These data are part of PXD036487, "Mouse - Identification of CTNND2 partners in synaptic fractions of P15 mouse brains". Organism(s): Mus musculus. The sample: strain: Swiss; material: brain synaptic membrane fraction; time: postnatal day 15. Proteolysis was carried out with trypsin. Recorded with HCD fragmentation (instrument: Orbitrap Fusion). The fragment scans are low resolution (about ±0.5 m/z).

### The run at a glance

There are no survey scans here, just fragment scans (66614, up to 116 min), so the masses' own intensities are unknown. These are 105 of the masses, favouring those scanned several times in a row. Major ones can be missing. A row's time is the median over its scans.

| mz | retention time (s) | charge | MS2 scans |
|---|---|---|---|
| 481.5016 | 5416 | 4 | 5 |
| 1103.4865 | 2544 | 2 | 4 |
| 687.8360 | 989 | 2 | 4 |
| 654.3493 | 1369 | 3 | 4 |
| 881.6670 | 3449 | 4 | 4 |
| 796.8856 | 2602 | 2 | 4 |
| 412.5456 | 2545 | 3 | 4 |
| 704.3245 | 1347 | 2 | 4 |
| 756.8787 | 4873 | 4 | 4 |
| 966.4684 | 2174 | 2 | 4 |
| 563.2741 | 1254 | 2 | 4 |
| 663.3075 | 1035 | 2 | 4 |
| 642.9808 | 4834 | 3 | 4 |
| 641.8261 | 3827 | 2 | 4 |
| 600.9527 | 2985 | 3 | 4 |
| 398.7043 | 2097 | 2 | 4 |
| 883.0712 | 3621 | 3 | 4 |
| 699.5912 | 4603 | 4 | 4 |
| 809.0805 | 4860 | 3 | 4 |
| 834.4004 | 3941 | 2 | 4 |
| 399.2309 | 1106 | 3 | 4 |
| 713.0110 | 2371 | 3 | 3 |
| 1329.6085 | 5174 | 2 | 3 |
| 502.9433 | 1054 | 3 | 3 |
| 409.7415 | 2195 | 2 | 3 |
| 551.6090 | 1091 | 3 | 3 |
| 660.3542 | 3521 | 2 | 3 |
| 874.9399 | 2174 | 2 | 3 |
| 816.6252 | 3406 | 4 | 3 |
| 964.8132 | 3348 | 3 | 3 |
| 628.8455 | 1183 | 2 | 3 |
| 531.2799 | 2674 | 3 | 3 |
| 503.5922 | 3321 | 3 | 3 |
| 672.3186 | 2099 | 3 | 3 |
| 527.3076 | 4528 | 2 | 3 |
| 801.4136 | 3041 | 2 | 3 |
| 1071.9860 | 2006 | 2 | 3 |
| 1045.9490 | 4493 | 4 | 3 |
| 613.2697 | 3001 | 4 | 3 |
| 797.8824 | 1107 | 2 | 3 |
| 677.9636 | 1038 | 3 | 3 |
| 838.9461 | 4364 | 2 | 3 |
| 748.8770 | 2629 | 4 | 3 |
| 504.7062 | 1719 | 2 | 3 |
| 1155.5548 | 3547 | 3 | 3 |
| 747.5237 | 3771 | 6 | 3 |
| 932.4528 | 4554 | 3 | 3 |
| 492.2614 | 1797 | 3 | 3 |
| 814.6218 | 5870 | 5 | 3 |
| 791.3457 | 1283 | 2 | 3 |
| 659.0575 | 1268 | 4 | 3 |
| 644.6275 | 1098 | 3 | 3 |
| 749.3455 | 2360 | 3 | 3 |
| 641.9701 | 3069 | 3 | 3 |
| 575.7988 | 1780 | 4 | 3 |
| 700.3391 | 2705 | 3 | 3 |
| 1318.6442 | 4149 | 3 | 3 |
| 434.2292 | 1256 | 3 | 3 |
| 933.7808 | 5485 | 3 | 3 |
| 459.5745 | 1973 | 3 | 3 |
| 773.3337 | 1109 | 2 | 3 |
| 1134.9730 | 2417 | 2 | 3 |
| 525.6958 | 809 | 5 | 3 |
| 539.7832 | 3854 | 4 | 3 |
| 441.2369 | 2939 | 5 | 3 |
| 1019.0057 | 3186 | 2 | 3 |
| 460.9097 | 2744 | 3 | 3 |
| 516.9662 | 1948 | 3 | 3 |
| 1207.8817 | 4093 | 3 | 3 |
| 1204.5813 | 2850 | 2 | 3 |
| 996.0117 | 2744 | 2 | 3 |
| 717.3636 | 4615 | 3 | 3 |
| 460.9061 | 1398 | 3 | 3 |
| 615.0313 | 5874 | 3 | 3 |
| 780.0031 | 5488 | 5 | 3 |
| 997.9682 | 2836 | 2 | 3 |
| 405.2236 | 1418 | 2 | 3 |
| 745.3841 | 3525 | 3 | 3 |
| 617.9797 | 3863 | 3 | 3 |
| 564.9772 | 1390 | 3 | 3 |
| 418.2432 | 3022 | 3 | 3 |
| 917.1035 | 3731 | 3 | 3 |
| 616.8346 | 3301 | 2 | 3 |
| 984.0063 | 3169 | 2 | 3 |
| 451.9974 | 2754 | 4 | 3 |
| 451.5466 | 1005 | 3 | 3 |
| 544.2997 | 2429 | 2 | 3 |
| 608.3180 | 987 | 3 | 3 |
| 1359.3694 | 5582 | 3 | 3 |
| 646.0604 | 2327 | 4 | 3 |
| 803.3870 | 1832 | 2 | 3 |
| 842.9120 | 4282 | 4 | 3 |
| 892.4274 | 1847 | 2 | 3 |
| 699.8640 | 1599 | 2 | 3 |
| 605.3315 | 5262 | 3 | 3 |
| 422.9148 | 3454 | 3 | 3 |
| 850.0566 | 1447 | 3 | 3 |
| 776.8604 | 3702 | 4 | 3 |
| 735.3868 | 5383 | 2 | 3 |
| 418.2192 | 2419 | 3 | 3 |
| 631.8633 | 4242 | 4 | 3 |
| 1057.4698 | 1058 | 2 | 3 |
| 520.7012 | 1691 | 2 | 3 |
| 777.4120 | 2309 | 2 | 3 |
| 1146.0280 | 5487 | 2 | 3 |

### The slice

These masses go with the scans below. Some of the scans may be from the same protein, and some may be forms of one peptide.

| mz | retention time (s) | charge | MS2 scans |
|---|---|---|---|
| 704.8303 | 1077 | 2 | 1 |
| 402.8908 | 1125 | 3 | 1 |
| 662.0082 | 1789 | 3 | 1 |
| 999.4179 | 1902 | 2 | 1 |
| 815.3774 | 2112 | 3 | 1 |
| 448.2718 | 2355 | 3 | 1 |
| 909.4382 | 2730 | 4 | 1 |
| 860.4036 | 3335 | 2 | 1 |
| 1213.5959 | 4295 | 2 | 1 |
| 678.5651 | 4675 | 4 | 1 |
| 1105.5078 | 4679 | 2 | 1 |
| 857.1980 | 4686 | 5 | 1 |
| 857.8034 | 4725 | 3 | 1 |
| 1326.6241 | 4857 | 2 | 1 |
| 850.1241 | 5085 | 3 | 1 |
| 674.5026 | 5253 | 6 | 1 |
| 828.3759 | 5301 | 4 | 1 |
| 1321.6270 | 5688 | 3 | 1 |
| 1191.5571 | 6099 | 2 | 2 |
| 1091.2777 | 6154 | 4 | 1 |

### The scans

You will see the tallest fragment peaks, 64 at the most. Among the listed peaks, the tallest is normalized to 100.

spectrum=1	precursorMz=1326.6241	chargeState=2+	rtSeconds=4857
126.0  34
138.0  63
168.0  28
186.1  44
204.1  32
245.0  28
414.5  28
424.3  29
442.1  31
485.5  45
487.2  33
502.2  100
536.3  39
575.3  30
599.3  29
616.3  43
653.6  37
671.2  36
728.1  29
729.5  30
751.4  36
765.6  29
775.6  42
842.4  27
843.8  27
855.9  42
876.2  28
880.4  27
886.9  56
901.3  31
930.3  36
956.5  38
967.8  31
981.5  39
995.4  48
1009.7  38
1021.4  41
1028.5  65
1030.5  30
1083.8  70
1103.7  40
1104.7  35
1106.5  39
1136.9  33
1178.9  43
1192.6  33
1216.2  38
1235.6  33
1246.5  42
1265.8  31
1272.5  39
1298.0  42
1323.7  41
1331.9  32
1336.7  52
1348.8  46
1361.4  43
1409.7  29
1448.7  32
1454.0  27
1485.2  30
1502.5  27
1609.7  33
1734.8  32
Match: AQATDPDSGPNSYIEYTLLNPSGNK (prob. 90%)
From: Protocadherin Fat 4 (Fat4, Q2PZL6)
Assigned peaks: 502.2 = y_5, 616.3 = y_6, 729.5 = y_7, 842.4 = y_8, 1106.5 = y_10, 1235.6 = y_11, 1348.8 = y_12, 1083.8 = y_20 2+, 487.2 = b_5, 599.3 = y_6-NH3

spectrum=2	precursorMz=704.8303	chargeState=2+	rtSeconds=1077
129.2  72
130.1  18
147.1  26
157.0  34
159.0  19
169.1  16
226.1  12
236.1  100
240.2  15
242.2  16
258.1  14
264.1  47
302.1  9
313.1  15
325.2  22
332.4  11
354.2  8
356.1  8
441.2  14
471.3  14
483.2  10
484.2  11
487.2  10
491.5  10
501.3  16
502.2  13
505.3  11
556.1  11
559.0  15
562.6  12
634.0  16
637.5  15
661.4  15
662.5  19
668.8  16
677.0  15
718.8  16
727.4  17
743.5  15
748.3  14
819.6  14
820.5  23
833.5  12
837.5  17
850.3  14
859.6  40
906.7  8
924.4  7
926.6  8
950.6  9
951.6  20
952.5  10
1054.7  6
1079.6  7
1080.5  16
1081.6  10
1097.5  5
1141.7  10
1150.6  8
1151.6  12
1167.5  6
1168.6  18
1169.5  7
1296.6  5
Match: GSNAEMAGMEVGKK (prob. 90%)
From: Phosphatidylinositol 3,4,5-trisphosphate-dependent Rac exchanger 2 protein (Prex2, Q3LAC4)
Assigned peaks: 147.1 = y_1, 332.4 = y_3, 748.3 = y_7, 819.6 = y_8, 950.6 = y_9, 1079.6 = y_10, 1150.6 = y_11, 661.4 = b_7, 129.2 = y_1-H2O, 242.2 = b_3-NH3, 313.1 = b_4-NH3, 441.2 = b_5-H2O, 302.1 = a_4

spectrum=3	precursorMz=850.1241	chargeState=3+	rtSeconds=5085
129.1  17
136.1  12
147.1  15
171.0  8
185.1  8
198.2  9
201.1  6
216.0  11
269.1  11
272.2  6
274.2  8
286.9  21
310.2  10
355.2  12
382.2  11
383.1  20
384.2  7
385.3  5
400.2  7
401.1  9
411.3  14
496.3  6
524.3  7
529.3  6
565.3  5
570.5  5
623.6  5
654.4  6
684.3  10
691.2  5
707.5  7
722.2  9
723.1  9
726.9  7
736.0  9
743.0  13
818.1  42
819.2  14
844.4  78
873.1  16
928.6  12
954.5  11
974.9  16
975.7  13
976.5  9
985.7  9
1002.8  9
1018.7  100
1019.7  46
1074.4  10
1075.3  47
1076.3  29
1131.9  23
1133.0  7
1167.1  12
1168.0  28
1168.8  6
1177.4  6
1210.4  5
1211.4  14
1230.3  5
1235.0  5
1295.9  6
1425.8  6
Match: QSALISWQPPRAAIENYVLTYK (prob. 99%)
From: Tenascin-R (Tnr, Q8BYI9)
Assigned peaks: 147.1 = y_1, 310.2 = y_2, 411.3 = y_3, 524.3 = y_4, 818.1 = y_14 2+, 974.9 = y_16 2+, 1018.7 = y_17 2+, 1075.3 = y_18 2+, 1131.9 = y_19 2+, 1167.1 = y_20 2+, 216.0 = b_2, 286.9 = b_3, 400.2 = b_4, 129.1 = y_1-H2O, 198.2 = b_2-H2O, 269.1 = b_3-H2O, 382.2 = b_4-H2O, 383.1 = b_4-NH3, 496.3 = b_5-NH3, 954.5 = b_17-H2O 2+, 873.1 = b_16-H2O 2+ or y_15-H2O 2+, 844.4 = precursor-H2O 3+, 136.1 = immonium Y, 384.2 = b_4-NH3 M+1

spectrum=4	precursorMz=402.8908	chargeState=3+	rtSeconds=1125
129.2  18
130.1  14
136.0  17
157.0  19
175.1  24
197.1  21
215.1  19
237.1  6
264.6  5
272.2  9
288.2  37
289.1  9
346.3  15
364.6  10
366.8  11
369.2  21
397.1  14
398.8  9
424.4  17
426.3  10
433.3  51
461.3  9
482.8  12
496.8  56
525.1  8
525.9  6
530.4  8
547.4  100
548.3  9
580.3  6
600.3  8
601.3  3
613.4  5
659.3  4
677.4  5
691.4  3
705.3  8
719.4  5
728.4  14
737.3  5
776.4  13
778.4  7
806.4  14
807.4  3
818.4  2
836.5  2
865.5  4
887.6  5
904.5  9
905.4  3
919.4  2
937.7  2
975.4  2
Match: ITAQGRYELR (prob. 99%)
From: Tenascin-R (Tnr, Q8BYI9)
Assigned peaks: 175.1 = y_1, 288.2 = y_2, 580.3 = y_4, 369.2 = y_5 2+, 461.3 = y_7 2+, 496.8 = y_8 2+, 547.4 = y_9 2+, 215.1 = b_2, 919.4 = b_8, 719.4 = y_5-NH3, 776.4 = y_6-NH3, 197.1 = b_2-H2O, 136.0 = immonium Y

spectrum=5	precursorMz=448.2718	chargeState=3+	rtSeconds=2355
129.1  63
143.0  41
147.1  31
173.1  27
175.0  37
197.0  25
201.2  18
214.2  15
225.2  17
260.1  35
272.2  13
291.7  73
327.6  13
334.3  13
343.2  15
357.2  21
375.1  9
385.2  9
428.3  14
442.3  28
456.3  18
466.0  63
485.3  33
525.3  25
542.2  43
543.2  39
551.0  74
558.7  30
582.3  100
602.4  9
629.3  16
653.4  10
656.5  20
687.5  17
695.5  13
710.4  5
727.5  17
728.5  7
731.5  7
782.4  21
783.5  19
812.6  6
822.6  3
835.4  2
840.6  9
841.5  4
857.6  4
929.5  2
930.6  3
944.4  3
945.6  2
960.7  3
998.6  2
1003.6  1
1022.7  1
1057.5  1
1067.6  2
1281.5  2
Match: RDAISLAIKDIK (prob. 99%)
From: Amyloid-beta A4 precursor protein-binding family A member 1 (Apba1, B2RUJ5)
Assigned peaks: 147.1 = y_1, 260.1 = y_2, 375.1 = y_3, 687.5 = y_6, 334.3 = y_9 3+, 272.2 = b_2, 343.2 = b_3, 456.3 = b_4, 656.5 = b_6, 727.5 = b_7, 840.6 = b_8, 485.3 = b_9 2+, 542.2 = b_10 2+, 357.2 = y_3-H2O, 525.3 = b_5-H2O, 710.4 = b_7-NH3, 822.6 = b_8-H2O, 428.3 = a_4, 129.1 = a_1 or y_1-H2O, 442.3 = precursor-H2O 3+, 728.5 = b_7 M+1, 841.5 = b_8 M+1

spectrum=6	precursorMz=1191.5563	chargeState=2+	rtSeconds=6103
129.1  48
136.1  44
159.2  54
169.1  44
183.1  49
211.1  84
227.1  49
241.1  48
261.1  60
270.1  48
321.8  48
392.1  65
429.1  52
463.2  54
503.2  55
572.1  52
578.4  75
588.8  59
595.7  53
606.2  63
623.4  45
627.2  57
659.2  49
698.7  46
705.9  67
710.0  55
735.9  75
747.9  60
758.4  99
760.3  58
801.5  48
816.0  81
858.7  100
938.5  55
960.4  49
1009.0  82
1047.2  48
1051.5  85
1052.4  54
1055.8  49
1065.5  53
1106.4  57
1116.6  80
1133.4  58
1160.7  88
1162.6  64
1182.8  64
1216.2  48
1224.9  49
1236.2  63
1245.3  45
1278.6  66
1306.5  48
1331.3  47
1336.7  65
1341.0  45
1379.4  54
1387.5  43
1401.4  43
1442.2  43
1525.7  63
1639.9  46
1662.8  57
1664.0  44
Match: QDSIQWVYDSLESAQEDIQK (prob. 90%)
From: Phosphatidylinositol 3,4,5-trisphosphate-dependent Rac exchanger 2 protein (Prex2, Q3LAC4)
Assigned peaks: 503.2 = y_4, 760.3 = y_6, 1160.7 = y_10, 1525.7 = y_13, 758.4 = b_6, 129.1 = y_1-H2O, 227.1 = b_2-NH3, 1182.8 = precursor-H2O 2+, 136.1 = immonium Y, 159.2 = immonium W

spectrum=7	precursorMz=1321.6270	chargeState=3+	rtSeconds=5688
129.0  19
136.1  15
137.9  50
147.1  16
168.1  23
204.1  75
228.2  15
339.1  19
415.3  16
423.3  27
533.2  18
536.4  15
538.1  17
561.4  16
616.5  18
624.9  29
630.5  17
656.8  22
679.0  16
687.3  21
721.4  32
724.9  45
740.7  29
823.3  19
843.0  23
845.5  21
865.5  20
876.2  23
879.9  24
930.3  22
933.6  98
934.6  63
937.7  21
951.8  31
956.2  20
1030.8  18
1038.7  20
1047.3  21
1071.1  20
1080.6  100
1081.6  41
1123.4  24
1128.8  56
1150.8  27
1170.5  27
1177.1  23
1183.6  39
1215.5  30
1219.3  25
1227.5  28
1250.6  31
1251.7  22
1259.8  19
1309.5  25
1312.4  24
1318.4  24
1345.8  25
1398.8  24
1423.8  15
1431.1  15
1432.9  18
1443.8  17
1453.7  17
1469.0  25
Match: VQASDKDSGANGEIAYTITDGNNGDAFGIFPDGQLYIK selected as M+1 (prob. 55%); or VQASDKDSGANGEIAYTITDGNN[+0.9840]GDAFGIFPDGQLYIK (prob. 25%); or VQASDKDSGAN[+0.9840]GEIAYTITDGNNGDAFGIFPDGQLYIK (prob. 5%)
From: Protocadherin Fat 4 (Fat4, Q2PZL6)
Assigned peaks for the first candidate: 147.1 = y_1, 423.3 = y_3, 536.4 = y_4, 721.4 = y_6, 933.6 = y_8, 1080.6 = y_9, 1250.6 = y_11, 228.2 = b_2, 630.5 = b_13 2+, 687.3 = b_14 2+, 1443.8 = b_15, 129.0 = y_1-H2O, 1432.9 = b_29-H2O 2+, 136.1 = immonium Y, 934.6 = y_8 M+1, 1081.6 = y_9 M+1, 1251.7 = y_11 M+1

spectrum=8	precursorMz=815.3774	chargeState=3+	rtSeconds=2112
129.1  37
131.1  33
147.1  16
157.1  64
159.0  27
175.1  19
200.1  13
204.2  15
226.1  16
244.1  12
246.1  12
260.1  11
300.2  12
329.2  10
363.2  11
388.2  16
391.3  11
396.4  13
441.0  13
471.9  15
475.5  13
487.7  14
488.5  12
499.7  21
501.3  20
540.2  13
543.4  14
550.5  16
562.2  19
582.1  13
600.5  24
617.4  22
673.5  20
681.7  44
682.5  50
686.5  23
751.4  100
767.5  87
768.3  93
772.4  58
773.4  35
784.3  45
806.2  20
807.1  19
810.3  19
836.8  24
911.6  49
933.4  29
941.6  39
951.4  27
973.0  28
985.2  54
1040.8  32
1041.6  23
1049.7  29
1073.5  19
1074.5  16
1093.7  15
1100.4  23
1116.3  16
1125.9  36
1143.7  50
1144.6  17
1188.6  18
Match: SASTESGFHNHTDTAEGDVLAAAR (prob. 90%)
From: Amyloid-beta A4 precursor protein-binding family A member 1 (Apba1, B2RUJ5)
Assigned peaks: 175.1 = y_1, 388.2 = y_4, 501.3 = y_5, 600.5 = y_6, 1073.5 = y_11, 1188.6 = y_12, 941.6 = y_18 2+, 985.2 = y_19 2+, 1049.7 = y_20 2+, 1143.7 = y_22 2+, 767.5 = b_8, 836.8 = b_16 2+, 157.1 = y_1-H2O, 300.2 = y_3-NH3, 329.2 = b_4-H2O, 131.1 = a_2, 159.0 = b_2 or y_3 2+, 246.1 = b_3 or y_2, 686.5 = b_13 2+ or b_20 3+, 772.4 = y_8 or b_15 2+, 1100.4 = y_21 2+ or b_22 2+, 1074.5 = y_11 M+1

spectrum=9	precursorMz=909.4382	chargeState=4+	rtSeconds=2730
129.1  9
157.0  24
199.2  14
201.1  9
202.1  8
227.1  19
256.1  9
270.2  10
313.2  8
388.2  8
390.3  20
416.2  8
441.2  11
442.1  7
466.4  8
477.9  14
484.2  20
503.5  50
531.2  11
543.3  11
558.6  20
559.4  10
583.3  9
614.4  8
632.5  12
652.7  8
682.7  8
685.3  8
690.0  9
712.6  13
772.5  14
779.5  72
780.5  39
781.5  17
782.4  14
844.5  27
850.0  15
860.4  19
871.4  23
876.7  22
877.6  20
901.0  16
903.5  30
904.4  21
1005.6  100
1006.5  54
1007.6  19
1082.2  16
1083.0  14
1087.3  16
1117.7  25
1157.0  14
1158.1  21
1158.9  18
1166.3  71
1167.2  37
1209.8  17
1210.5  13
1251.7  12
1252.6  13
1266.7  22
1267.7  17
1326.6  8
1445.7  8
Match: LSSGADGNNSSLNSPASFSGHTTPSQQPEPVVHSLK (prob. 90%)
From: Coiled-coil domain-containing protein 85A (Ccdc85a, Q5SP85)
Assigned peaks: 484.2 = y_4, 583.3 = y_5, 682.7 = y_6, 779.5 = y_7, 390.3 = y_7 2+, 1005.6 = y_9, 503.5 = y_9 2+, 1445.7 = y_13, 1082.2 = y_20 2+, 1117.7 = y_21 2+, 1166.3 = y_22 2+, 1209.8 = y_23 2+, 1266.7 = y_24 2+, 201.1 = b_2, 416.2 = b_5, 531.2 = b_6, 903.5 = b_10, 1251.7 = b_26 2+, 129.1 = y_1-H2O, 270.2 = b_3-H2O, 685.3 = b_8-NH3, 388.2 = a_5, 780.5 = y_7 M+1, 904.4 = b_10 M+1, 1006.5 = y_9 M+1

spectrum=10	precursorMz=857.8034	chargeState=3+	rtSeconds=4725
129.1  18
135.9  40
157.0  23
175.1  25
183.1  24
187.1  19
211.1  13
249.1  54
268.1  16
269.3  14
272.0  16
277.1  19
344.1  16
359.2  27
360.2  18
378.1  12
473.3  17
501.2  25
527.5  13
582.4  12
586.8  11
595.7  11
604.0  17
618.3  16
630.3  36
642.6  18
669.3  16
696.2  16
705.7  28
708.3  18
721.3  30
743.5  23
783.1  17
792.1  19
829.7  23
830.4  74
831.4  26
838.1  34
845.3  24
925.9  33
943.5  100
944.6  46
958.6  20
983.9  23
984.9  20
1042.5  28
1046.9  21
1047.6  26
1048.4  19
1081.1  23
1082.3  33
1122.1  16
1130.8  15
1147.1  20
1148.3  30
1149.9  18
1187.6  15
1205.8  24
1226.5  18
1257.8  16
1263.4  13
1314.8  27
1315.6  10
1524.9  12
Match: YITILKEGEPIGTNVISIEAASPR (prob. 99%)
From: Protocadherin Fat 4 (Fat4, Q2PZL6)
Assigned peaks: 175.1 = y_1, 272.0 = y_2, 359.2 = y_3, 501.2 = y_5, 630.3 = y_6, 830.4 = y_8, 943.5 = y_9, 1042.5 = y_10, 1524.9 = y_15, 1148.3 = y_22 2+, 277.1 = b_2, 378.1 = b_3, 1047.6 = b_9, 708.3 = b_13 2+, 157.0 = y_1-H2O, 473.3 = b_4-H2O, 249.1 = a_2, 1257.8 = b_11 or y_12, 1314.8 = b_12 or y_13, 135.9 = immonium Y, 831.4 = y_8 M+1, 944.6 = y_9 M+1, 1048.4 = b_9 M+1

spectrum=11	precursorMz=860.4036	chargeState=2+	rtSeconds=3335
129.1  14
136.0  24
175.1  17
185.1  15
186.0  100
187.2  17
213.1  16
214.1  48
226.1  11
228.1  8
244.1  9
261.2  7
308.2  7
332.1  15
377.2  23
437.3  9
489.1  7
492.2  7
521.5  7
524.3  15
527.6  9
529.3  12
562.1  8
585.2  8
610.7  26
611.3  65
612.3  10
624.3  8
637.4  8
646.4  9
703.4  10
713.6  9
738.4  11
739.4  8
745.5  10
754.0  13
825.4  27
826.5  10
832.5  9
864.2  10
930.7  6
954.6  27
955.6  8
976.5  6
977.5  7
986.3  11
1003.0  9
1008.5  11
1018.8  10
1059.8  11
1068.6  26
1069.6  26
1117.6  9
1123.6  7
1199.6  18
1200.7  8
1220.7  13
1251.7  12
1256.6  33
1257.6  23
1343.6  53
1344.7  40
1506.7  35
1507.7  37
Match: NVYSGMNESTLSYVR (prob. 99%)
From: Coiled-coil domain-containing protein 85A (Ccdc85a, Q5SP85)
Assigned peaks: 175.1 = y_1, 437.3 = y_3, 524.3 = y_4, 637.4 = y_5, 738.4 = y_6, 825.4 = y_7, 954.6 = y_8, 1068.6 = y_9, 1199.6 = y_10, 1256.6 = y_11, 1343.6 = y_12, 1506.7 = y_13, 754.0 = y_13 2+, 214.1 = b_2, 377.2 = b_3, 186.0 = a_2, 624.3 = a_6, 136.0 = immonium Y, 826.5 = y_7 M+1, 955.6 = y_8 M+1, 1200.7 = y_10 M+1, 1257.6 = y_11 M+1, 1344.7 = y_12 M+1, 1507.7 = y_13 M+1

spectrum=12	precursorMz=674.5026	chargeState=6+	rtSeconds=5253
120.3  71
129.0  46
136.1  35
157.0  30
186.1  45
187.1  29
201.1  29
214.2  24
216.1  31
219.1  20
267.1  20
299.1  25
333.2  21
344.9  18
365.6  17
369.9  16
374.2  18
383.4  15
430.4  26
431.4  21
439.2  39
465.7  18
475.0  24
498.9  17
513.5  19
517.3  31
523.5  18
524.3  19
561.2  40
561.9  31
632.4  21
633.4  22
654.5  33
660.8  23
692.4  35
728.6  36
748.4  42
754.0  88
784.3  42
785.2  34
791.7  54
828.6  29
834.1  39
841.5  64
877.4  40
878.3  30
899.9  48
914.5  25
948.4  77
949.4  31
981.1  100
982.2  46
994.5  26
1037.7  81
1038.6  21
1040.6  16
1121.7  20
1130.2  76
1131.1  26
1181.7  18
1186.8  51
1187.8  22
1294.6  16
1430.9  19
Match: FRQDSNEAVGGFFSQIGQLYMVHHLWAYKDLQTR (prob. 99%)
From: a variant or close relative of Protein NipSnap homolog 2 (Nipsnap2, O55126)
Assigned peaks: 517.3 = y_4, 632.4 = y_5, 994.5 = y_8, 1430.9 = y_11, 981.1 = y_15 2+, 1037.7 = y_16 2+, 1130.2 = y_18 2+, 754.0 = y_18 3+, 1186.8 = y_19 2+, 791.7 = y_19 3+, 1294.6 = y_21 2+, 748.4 = b_6, 877.4 = b_7, 439.2 = b_7 2+, 948.4 = b_8, 475.0 = b_8 2+, 524.3 = b_9 2+, 728.6 = b_13 2+, 1040.6 = b_27 3+, 157.0 = y_1-H2O, 834.1 = y_13 2+ or y_20 3+, 120.3 = immonium F, 136.1 = immonium Y, 949.4 = b_8 M+1

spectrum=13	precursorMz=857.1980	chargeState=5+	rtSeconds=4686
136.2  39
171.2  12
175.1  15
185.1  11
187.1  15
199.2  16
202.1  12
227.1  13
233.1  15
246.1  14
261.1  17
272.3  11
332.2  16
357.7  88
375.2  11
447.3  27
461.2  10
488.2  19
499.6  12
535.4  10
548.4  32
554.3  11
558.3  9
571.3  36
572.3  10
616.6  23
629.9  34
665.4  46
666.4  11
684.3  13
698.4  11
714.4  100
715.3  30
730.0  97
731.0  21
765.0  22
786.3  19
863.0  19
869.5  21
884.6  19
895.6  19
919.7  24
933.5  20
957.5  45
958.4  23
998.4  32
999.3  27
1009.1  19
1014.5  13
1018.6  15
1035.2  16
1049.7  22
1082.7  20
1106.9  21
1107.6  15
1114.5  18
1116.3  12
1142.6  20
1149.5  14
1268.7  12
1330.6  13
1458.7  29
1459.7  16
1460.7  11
Match: LFHRAEDEPYAEPYADYGGLQEHVYEEIGDAPELEAR selected as M+3 (prob. 98%)
From: Amyloid-beta A4 precursor protein-binding family A member 1 (Apba1, B2RUJ5)
Assigned peaks: 175.1 = y_1, 246.1 = y_2, 375.2 = y_3, 488.2 = y_4, 714.4 = y_6, 357.7 = y_6 2+, 957.5 = y_9, 1049.7 = y_18 2+, 1106.9 = y_20 2+, 261.1 = b_2, 554.3 = b_4, 869.5 = b_7, 998.4 = b_8, 548.4 = b_9 2+, 629.9 = b_10 2+, 665.4 = b_11 2+, 1458.7 = b_12, 730.0 = b_12 2+, 895.6 = b_15 2+, 1082.7 = b_19-H2O 2+, 233.1 = a_2, 136.2 = immonium Y, 715.3 = y_6 M+1, 958.4 = y_9 M+1, 1459.7 = b_12 M+1

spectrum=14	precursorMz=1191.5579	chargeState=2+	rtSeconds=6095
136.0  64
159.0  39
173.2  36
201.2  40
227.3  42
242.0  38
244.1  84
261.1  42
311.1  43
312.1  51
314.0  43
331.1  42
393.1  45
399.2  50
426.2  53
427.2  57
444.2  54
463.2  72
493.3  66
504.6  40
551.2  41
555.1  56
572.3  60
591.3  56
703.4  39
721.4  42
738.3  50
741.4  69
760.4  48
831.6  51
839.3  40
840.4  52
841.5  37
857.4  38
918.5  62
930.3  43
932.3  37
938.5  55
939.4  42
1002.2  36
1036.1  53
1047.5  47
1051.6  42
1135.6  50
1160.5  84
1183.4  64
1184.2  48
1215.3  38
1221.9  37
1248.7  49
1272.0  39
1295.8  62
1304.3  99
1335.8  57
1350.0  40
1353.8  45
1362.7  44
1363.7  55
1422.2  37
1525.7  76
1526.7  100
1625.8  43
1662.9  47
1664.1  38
The same precursor as scan 6 and at about the same time. The peaks in common include that scan's y_6, y_10 and y_13.
Match: QDSIQWVYDSLESAQEDIQK (prob. 99%)
From: Phosphatidylinositol 3,4,5-trisphosphate-dependent Rac exchanger 2 protein (Prex2, Q3LAC4)
Assigned peaks: 760.4 = y_6, 831.6 = y_7, 918.5 = y_8, 1047.5 = y_9, 1160.5 = y_10, 1362.7 = y_12, 1525.7 = y_13, 244.1 = b_2, 331.1 = b_3, 444.2 = b_4, 572.3 = b_5, 857.4 = b_7, 1135.6 = b_9, 1335.8 = b_11, 426.2 = b_4-H2O, 427.2 = b_4-NH3, 741.4 = b_6-NH3, 136.0 = immonium Y, 159.0 = immonium W

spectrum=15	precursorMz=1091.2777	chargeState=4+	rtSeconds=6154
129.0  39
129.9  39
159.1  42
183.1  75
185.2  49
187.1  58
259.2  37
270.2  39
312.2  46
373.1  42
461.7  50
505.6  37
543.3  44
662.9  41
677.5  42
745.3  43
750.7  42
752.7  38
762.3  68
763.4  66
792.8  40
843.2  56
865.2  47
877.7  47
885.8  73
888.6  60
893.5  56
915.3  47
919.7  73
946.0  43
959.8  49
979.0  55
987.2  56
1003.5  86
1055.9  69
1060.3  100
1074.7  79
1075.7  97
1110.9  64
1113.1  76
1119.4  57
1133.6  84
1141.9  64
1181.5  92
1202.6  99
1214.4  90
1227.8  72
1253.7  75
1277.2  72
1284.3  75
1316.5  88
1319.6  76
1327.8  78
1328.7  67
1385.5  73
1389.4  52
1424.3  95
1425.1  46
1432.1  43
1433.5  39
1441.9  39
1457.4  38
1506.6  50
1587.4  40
Match: IHPVLFSQALESMEGYCYRDNISVEEFQAQINTASLEK selected as M+2 (prob. 85%)
From: Phosphatidylinositol 3,4,5-trisphosphate-dependent Rac exchanger 2 protein (Prex2, Q3LAC4)
Assigned peaks: 762.3 = y_7, 1003.5 = y_9, 1074.7 = y_10, 1202.6 = y_11, 1113.1 = b_19 2+, 1227.8 = b_21 2+, 1284.3 = b_22 2+, 1327.8 = b_23 2+, 1441.9 = b_25 2+, 1506.6 = b_26 2+, 129.0 = y_1-H2O

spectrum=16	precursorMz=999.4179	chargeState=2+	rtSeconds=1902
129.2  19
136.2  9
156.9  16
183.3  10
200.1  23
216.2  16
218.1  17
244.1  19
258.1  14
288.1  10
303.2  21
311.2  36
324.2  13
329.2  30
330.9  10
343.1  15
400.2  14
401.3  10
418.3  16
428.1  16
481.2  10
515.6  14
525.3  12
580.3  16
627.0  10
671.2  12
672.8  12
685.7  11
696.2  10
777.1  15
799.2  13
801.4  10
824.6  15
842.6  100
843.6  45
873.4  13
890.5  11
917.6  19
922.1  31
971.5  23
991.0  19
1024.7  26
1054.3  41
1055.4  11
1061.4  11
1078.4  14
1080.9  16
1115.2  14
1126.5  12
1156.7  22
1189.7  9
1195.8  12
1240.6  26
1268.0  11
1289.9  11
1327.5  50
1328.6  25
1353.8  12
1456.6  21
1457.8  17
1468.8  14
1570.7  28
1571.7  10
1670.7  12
Match: LSQVNESDADDEDNYGAR (prob. 99%)
From: Protocadherin Fat 4 (Fat4, Q2PZL6)
Assigned peaks: 303.2 = y_3, 580.3 = y_5, 1054.3 = y_9, 1240.6 = y_11, 1327.5 = y_12, 1456.6 = y_13, 1570.7 = y_14, 329.2 = b_3, 671.2 = b_6, 873.4 = b_8, 183.3 = b_2-H2O, 311.2 = b_3-H2O, 525.3 = b_5-NH3, 400.2 = a_4, 136.2 = immonium Y, 1055.4 = y_9 M+1, 1328.6 = y_12 M+1, 1571.7 = y_14 M+1

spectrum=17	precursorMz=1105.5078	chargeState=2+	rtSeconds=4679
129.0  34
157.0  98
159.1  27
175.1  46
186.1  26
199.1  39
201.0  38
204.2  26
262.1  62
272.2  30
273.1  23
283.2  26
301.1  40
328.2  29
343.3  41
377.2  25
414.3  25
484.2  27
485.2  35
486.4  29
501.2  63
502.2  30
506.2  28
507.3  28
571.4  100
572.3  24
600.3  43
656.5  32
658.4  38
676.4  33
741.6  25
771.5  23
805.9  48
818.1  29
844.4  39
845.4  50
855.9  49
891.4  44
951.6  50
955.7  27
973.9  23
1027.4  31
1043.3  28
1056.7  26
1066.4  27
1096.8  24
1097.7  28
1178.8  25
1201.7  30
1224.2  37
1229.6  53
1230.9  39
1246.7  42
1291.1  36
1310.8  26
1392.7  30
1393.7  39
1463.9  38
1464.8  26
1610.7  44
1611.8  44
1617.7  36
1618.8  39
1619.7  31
Match: DGQEAVFAYYDKFAVEDSR (prob. 99%)
From: Tenascin-R (Tnr, Q8BYI9)
Assigned peaks: 175.1 = y_1, 262.1 = y_2, 377.2 = y_3, 506.2 = y_4, 676.4 = y_6, 951.6 = y_8, 1066.4 = y_9, 1229.6 = y_10, 1392.7 = y_11, 1610.7 = y_13, 805.9 = y_13 2+, 891.4 = y_15 2+, 955.7 = y_16 2+, 301.1 = b_3, 501.2 = b_5, 600.3 = b_6, 283.2 = b_3-H2O, 484.2 = b_5-NH3, 1096.8 = precursor-H2O 2+, 1611.8 = y_13 M+1

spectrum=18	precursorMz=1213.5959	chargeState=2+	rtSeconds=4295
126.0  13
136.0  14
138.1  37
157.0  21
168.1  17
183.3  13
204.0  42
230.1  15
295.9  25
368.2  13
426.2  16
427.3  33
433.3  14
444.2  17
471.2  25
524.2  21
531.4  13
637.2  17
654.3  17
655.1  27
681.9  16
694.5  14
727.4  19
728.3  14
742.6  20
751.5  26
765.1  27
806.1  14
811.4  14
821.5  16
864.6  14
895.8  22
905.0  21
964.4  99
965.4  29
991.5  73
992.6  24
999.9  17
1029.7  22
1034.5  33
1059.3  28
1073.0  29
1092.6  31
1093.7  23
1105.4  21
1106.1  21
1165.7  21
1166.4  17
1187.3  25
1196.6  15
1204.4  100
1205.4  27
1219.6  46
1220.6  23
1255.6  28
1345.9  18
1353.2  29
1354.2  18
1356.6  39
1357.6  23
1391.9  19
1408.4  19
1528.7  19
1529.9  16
Match: QSPMPLGASSLTYQPSSYGQGLR selected as M+1 (prob. 90%)
From: Protocadherin Fat 4 (Fat4, Q2PZL6)
Assigned peaks: 964.4 = y_9, 1092.6 = y_10, 1255.6 = y_11, 1356.6 = y_12, 991.5 = y_19 2+, 444.2 = b_4, 654.3 = b_6, 426.2 = b_4-H2O, 427.3 = b_4-NH3, 524.2 = b_5-NH3, 637.2 = b_6-NH3, 694.5 = b_7-NH3, 1204.4 = precursor-H2O 2+, 136.0 = immonium Y, 965.4 = y_9 M+1, 1093.7 = y_10 M+1, 1357.6 = y_12 M+1

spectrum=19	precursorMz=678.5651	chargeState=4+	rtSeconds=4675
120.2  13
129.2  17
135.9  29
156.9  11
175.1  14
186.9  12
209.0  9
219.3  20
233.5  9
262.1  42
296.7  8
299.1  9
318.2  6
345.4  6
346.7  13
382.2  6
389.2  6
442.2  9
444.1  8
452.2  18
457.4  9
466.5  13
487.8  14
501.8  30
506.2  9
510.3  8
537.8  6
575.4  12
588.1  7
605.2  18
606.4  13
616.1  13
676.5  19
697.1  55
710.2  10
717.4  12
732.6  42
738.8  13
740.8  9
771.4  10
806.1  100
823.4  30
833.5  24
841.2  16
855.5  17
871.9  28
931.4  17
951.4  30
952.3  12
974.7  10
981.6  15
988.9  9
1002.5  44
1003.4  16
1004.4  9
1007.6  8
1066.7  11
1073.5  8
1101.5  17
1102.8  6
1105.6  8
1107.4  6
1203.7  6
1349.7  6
Against scan 17, this peptide measures about 501.23 Da heavier. The peaks in common include that scan's y_1, y_2, y_4, y_8 and y_13 2+. Shifted by that mass: scan 17's b_5 to 1002.5 (b_9 here), b_6 to 1101.5 (b_10 here).
Match: VDMRDGQEAVFAYYDKFAVEDSR (prob. 99%)
From: Tenascin-R (Tnr, Q8BYI9)
Assigned peaks: 175.1 = y_1, 262.1 = y_2, 506.2 = y_4, 605.2 = y_5, 823.4 = y_7, 951.4 = y_8, 697.1 = y_11 2+, 732.6 = y_12 2+, 806.1 = y_13 2+, 537.8 = y_13 3+, 855.5 = y_14 2+, 1105.6 = y_19 2+, 931.4 = b_8, 466.5 = b_8 2+, 1002.5 = b_9, 501.8 = b_9 2+, 1101.5 = b_10, 588.1 = y_5-NH3, 318.2 = a_3, 1073.5 = a_10, 120.2 = immonium F, 135.9 = immonium Y, 952.3 = y_8 M+1, 1003.4 = b_9 M+1

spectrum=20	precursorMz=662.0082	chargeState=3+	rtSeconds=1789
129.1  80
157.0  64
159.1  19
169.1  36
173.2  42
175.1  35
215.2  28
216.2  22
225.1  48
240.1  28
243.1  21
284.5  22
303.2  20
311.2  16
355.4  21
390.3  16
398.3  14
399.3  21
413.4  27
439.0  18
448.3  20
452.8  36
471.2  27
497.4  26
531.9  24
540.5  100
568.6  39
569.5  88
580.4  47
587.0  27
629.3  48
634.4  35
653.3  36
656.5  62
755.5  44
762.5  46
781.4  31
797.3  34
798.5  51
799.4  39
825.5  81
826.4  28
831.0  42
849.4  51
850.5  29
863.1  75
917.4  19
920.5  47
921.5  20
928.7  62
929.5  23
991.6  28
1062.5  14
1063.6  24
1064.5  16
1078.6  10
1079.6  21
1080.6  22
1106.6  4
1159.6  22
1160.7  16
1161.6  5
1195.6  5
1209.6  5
Match: RAEGGPVGTPAAASGAADSTLK (prob. 99%)
From: Protocadherin Fat 4 (Fat4, Q2PZL6)
Assigned peaks: 448.3 = y_4, 634.4 = y_6, 762.5 = y_8, 849.4 = y_9, 920.5 = y_10, 991.6 = y_11, 1062.5 = y_12, 531.9 = y_12 2+, 1159.6 = y_13, 580.4 = y_13 2+, 471.2 = b_5, 825.5 = b_9, 413.4 = b_9 2+, 497.4 = b_11 2+, 568.6 = b_13 2+, 863.1 = b_20 2+, 243.1 = y_2-NH3, 129.1 = a_1 or y_1-H2O, 826.4 = b_9 M+1, 850.5 = y_9 M+1, 921.5 = y_10 M+1, 1160.7 = y_13 M+1

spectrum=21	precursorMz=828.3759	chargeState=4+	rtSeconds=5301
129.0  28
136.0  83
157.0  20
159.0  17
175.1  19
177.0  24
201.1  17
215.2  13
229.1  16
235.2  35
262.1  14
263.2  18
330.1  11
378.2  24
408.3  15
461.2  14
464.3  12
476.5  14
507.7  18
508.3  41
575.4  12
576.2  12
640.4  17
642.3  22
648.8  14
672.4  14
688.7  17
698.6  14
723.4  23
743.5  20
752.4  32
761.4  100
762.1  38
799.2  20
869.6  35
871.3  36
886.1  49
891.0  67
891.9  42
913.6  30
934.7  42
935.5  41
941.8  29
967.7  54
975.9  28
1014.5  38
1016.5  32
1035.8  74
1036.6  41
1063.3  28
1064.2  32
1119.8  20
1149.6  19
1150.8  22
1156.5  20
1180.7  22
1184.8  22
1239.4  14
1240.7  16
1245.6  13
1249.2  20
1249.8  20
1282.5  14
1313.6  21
Match: no peptide assigned

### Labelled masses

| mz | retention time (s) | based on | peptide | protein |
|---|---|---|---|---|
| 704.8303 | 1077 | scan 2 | GSNAEMAGMEVGKK | Prex2 |
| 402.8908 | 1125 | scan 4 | ITAQGRYELR | Tnr |
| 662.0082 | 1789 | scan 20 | RAEGGPVGTPAAASGAADSTLK | Fat4 |
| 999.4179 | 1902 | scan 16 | LSQVNESDADDEDNYGAR | Fat4 |
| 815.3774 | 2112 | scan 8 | SASTESGFHNHTDTAEGDVLAAAR | Apba1 |
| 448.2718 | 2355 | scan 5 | RDAISLAIKDIK | Apba1 |
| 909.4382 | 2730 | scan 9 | LSSGADGNNSSLNSPASFSGHTTPSQQPEPVVHSLK | Ccdc85a |
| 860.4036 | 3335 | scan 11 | NVYSGMNESTLSYVR | Ccdc85a |
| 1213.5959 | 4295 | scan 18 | QSPMPLGASSLTYQPSSYGQGLR selected as M+1 | Fat4 |
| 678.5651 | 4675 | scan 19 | VDMRDGQEAVFAYYDKFAVEDSR | Tnr |
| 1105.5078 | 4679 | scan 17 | DGQEAVFAYYDKFAVEDSR | Tnr |
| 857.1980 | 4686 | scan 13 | LFHRAEDEPYAEPYADYGGLQEHVYEEIGDAPELEAR selected as M+3 | Apba1 |
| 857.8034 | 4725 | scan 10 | YITILKEGEPIGTNVISIEAASPR | Fat4 |
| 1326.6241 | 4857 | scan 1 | AQATDPDSGPNSYIEYTLLNPSGNK | Fat4 |
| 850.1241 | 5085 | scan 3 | QSALISWQPPRAAIENYVLTYK | Tnr |
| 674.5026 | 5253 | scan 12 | FRQDSNEAVGGFFSQIGQLYMVHHLWAYKDLQTR | a variant or close relative of Nipsnap2 |
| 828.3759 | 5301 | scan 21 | no label | - |
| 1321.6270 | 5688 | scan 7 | VQASDKDSGANGEIAYTITDGNNGDAFGIFPDGQLYIK selected as M+1 (uncertain) | Fat4 |
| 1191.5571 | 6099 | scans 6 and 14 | QDSIQWVYDSLESAQEDIQK | Prex2 |
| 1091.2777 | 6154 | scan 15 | IHPVLFSQALESMEGYCYRDNISVEEFQAQINTASLEK selected as M+2 | Prex2 |

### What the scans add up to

- Scans 1, 7, 10, 16, 18 and 20: 6 peptides of Protocadherin Fat 4 (Fat4, Q2PZL6). These scans cover residues 1018-1055, 1634-1657, 2072-2096, 4663-4685, 4872-4889 and 4899-4920 of its 4981 residues.
- Scans 2, 6, 14 and 15: 3 peptides of Phosphatidylinositol 3,4,5-trisphosphate-dependent Rac exchanger 2 protein (Prex2, Q3LAC4). These scans cover residues 614-627, 743-762 and 1395-1432 of its 1598 residues.
- Scans 3, 4, 17 and 19: 4 peptides of Tenascin-R (Tnr, Q8BYI9). These scans cover residues 1055-1076 and 1218-1250 of its 1358 residues.
- Scans 5, 8 and 13: 3 peptides of Amyloid-beta A4 precursor protein-binding family A member 1 (Apba1, B2RUJ5). These scans cover residues 82-105, 178-214 and 348-359 of its 842 residues.
- Scans 9 and 11: 2 peptides of Coiled-coil domain-containing protein 85A (Ccdc85a, Q5SP85). These scans cover residues 399-413 and 436-471 of its 500 residues.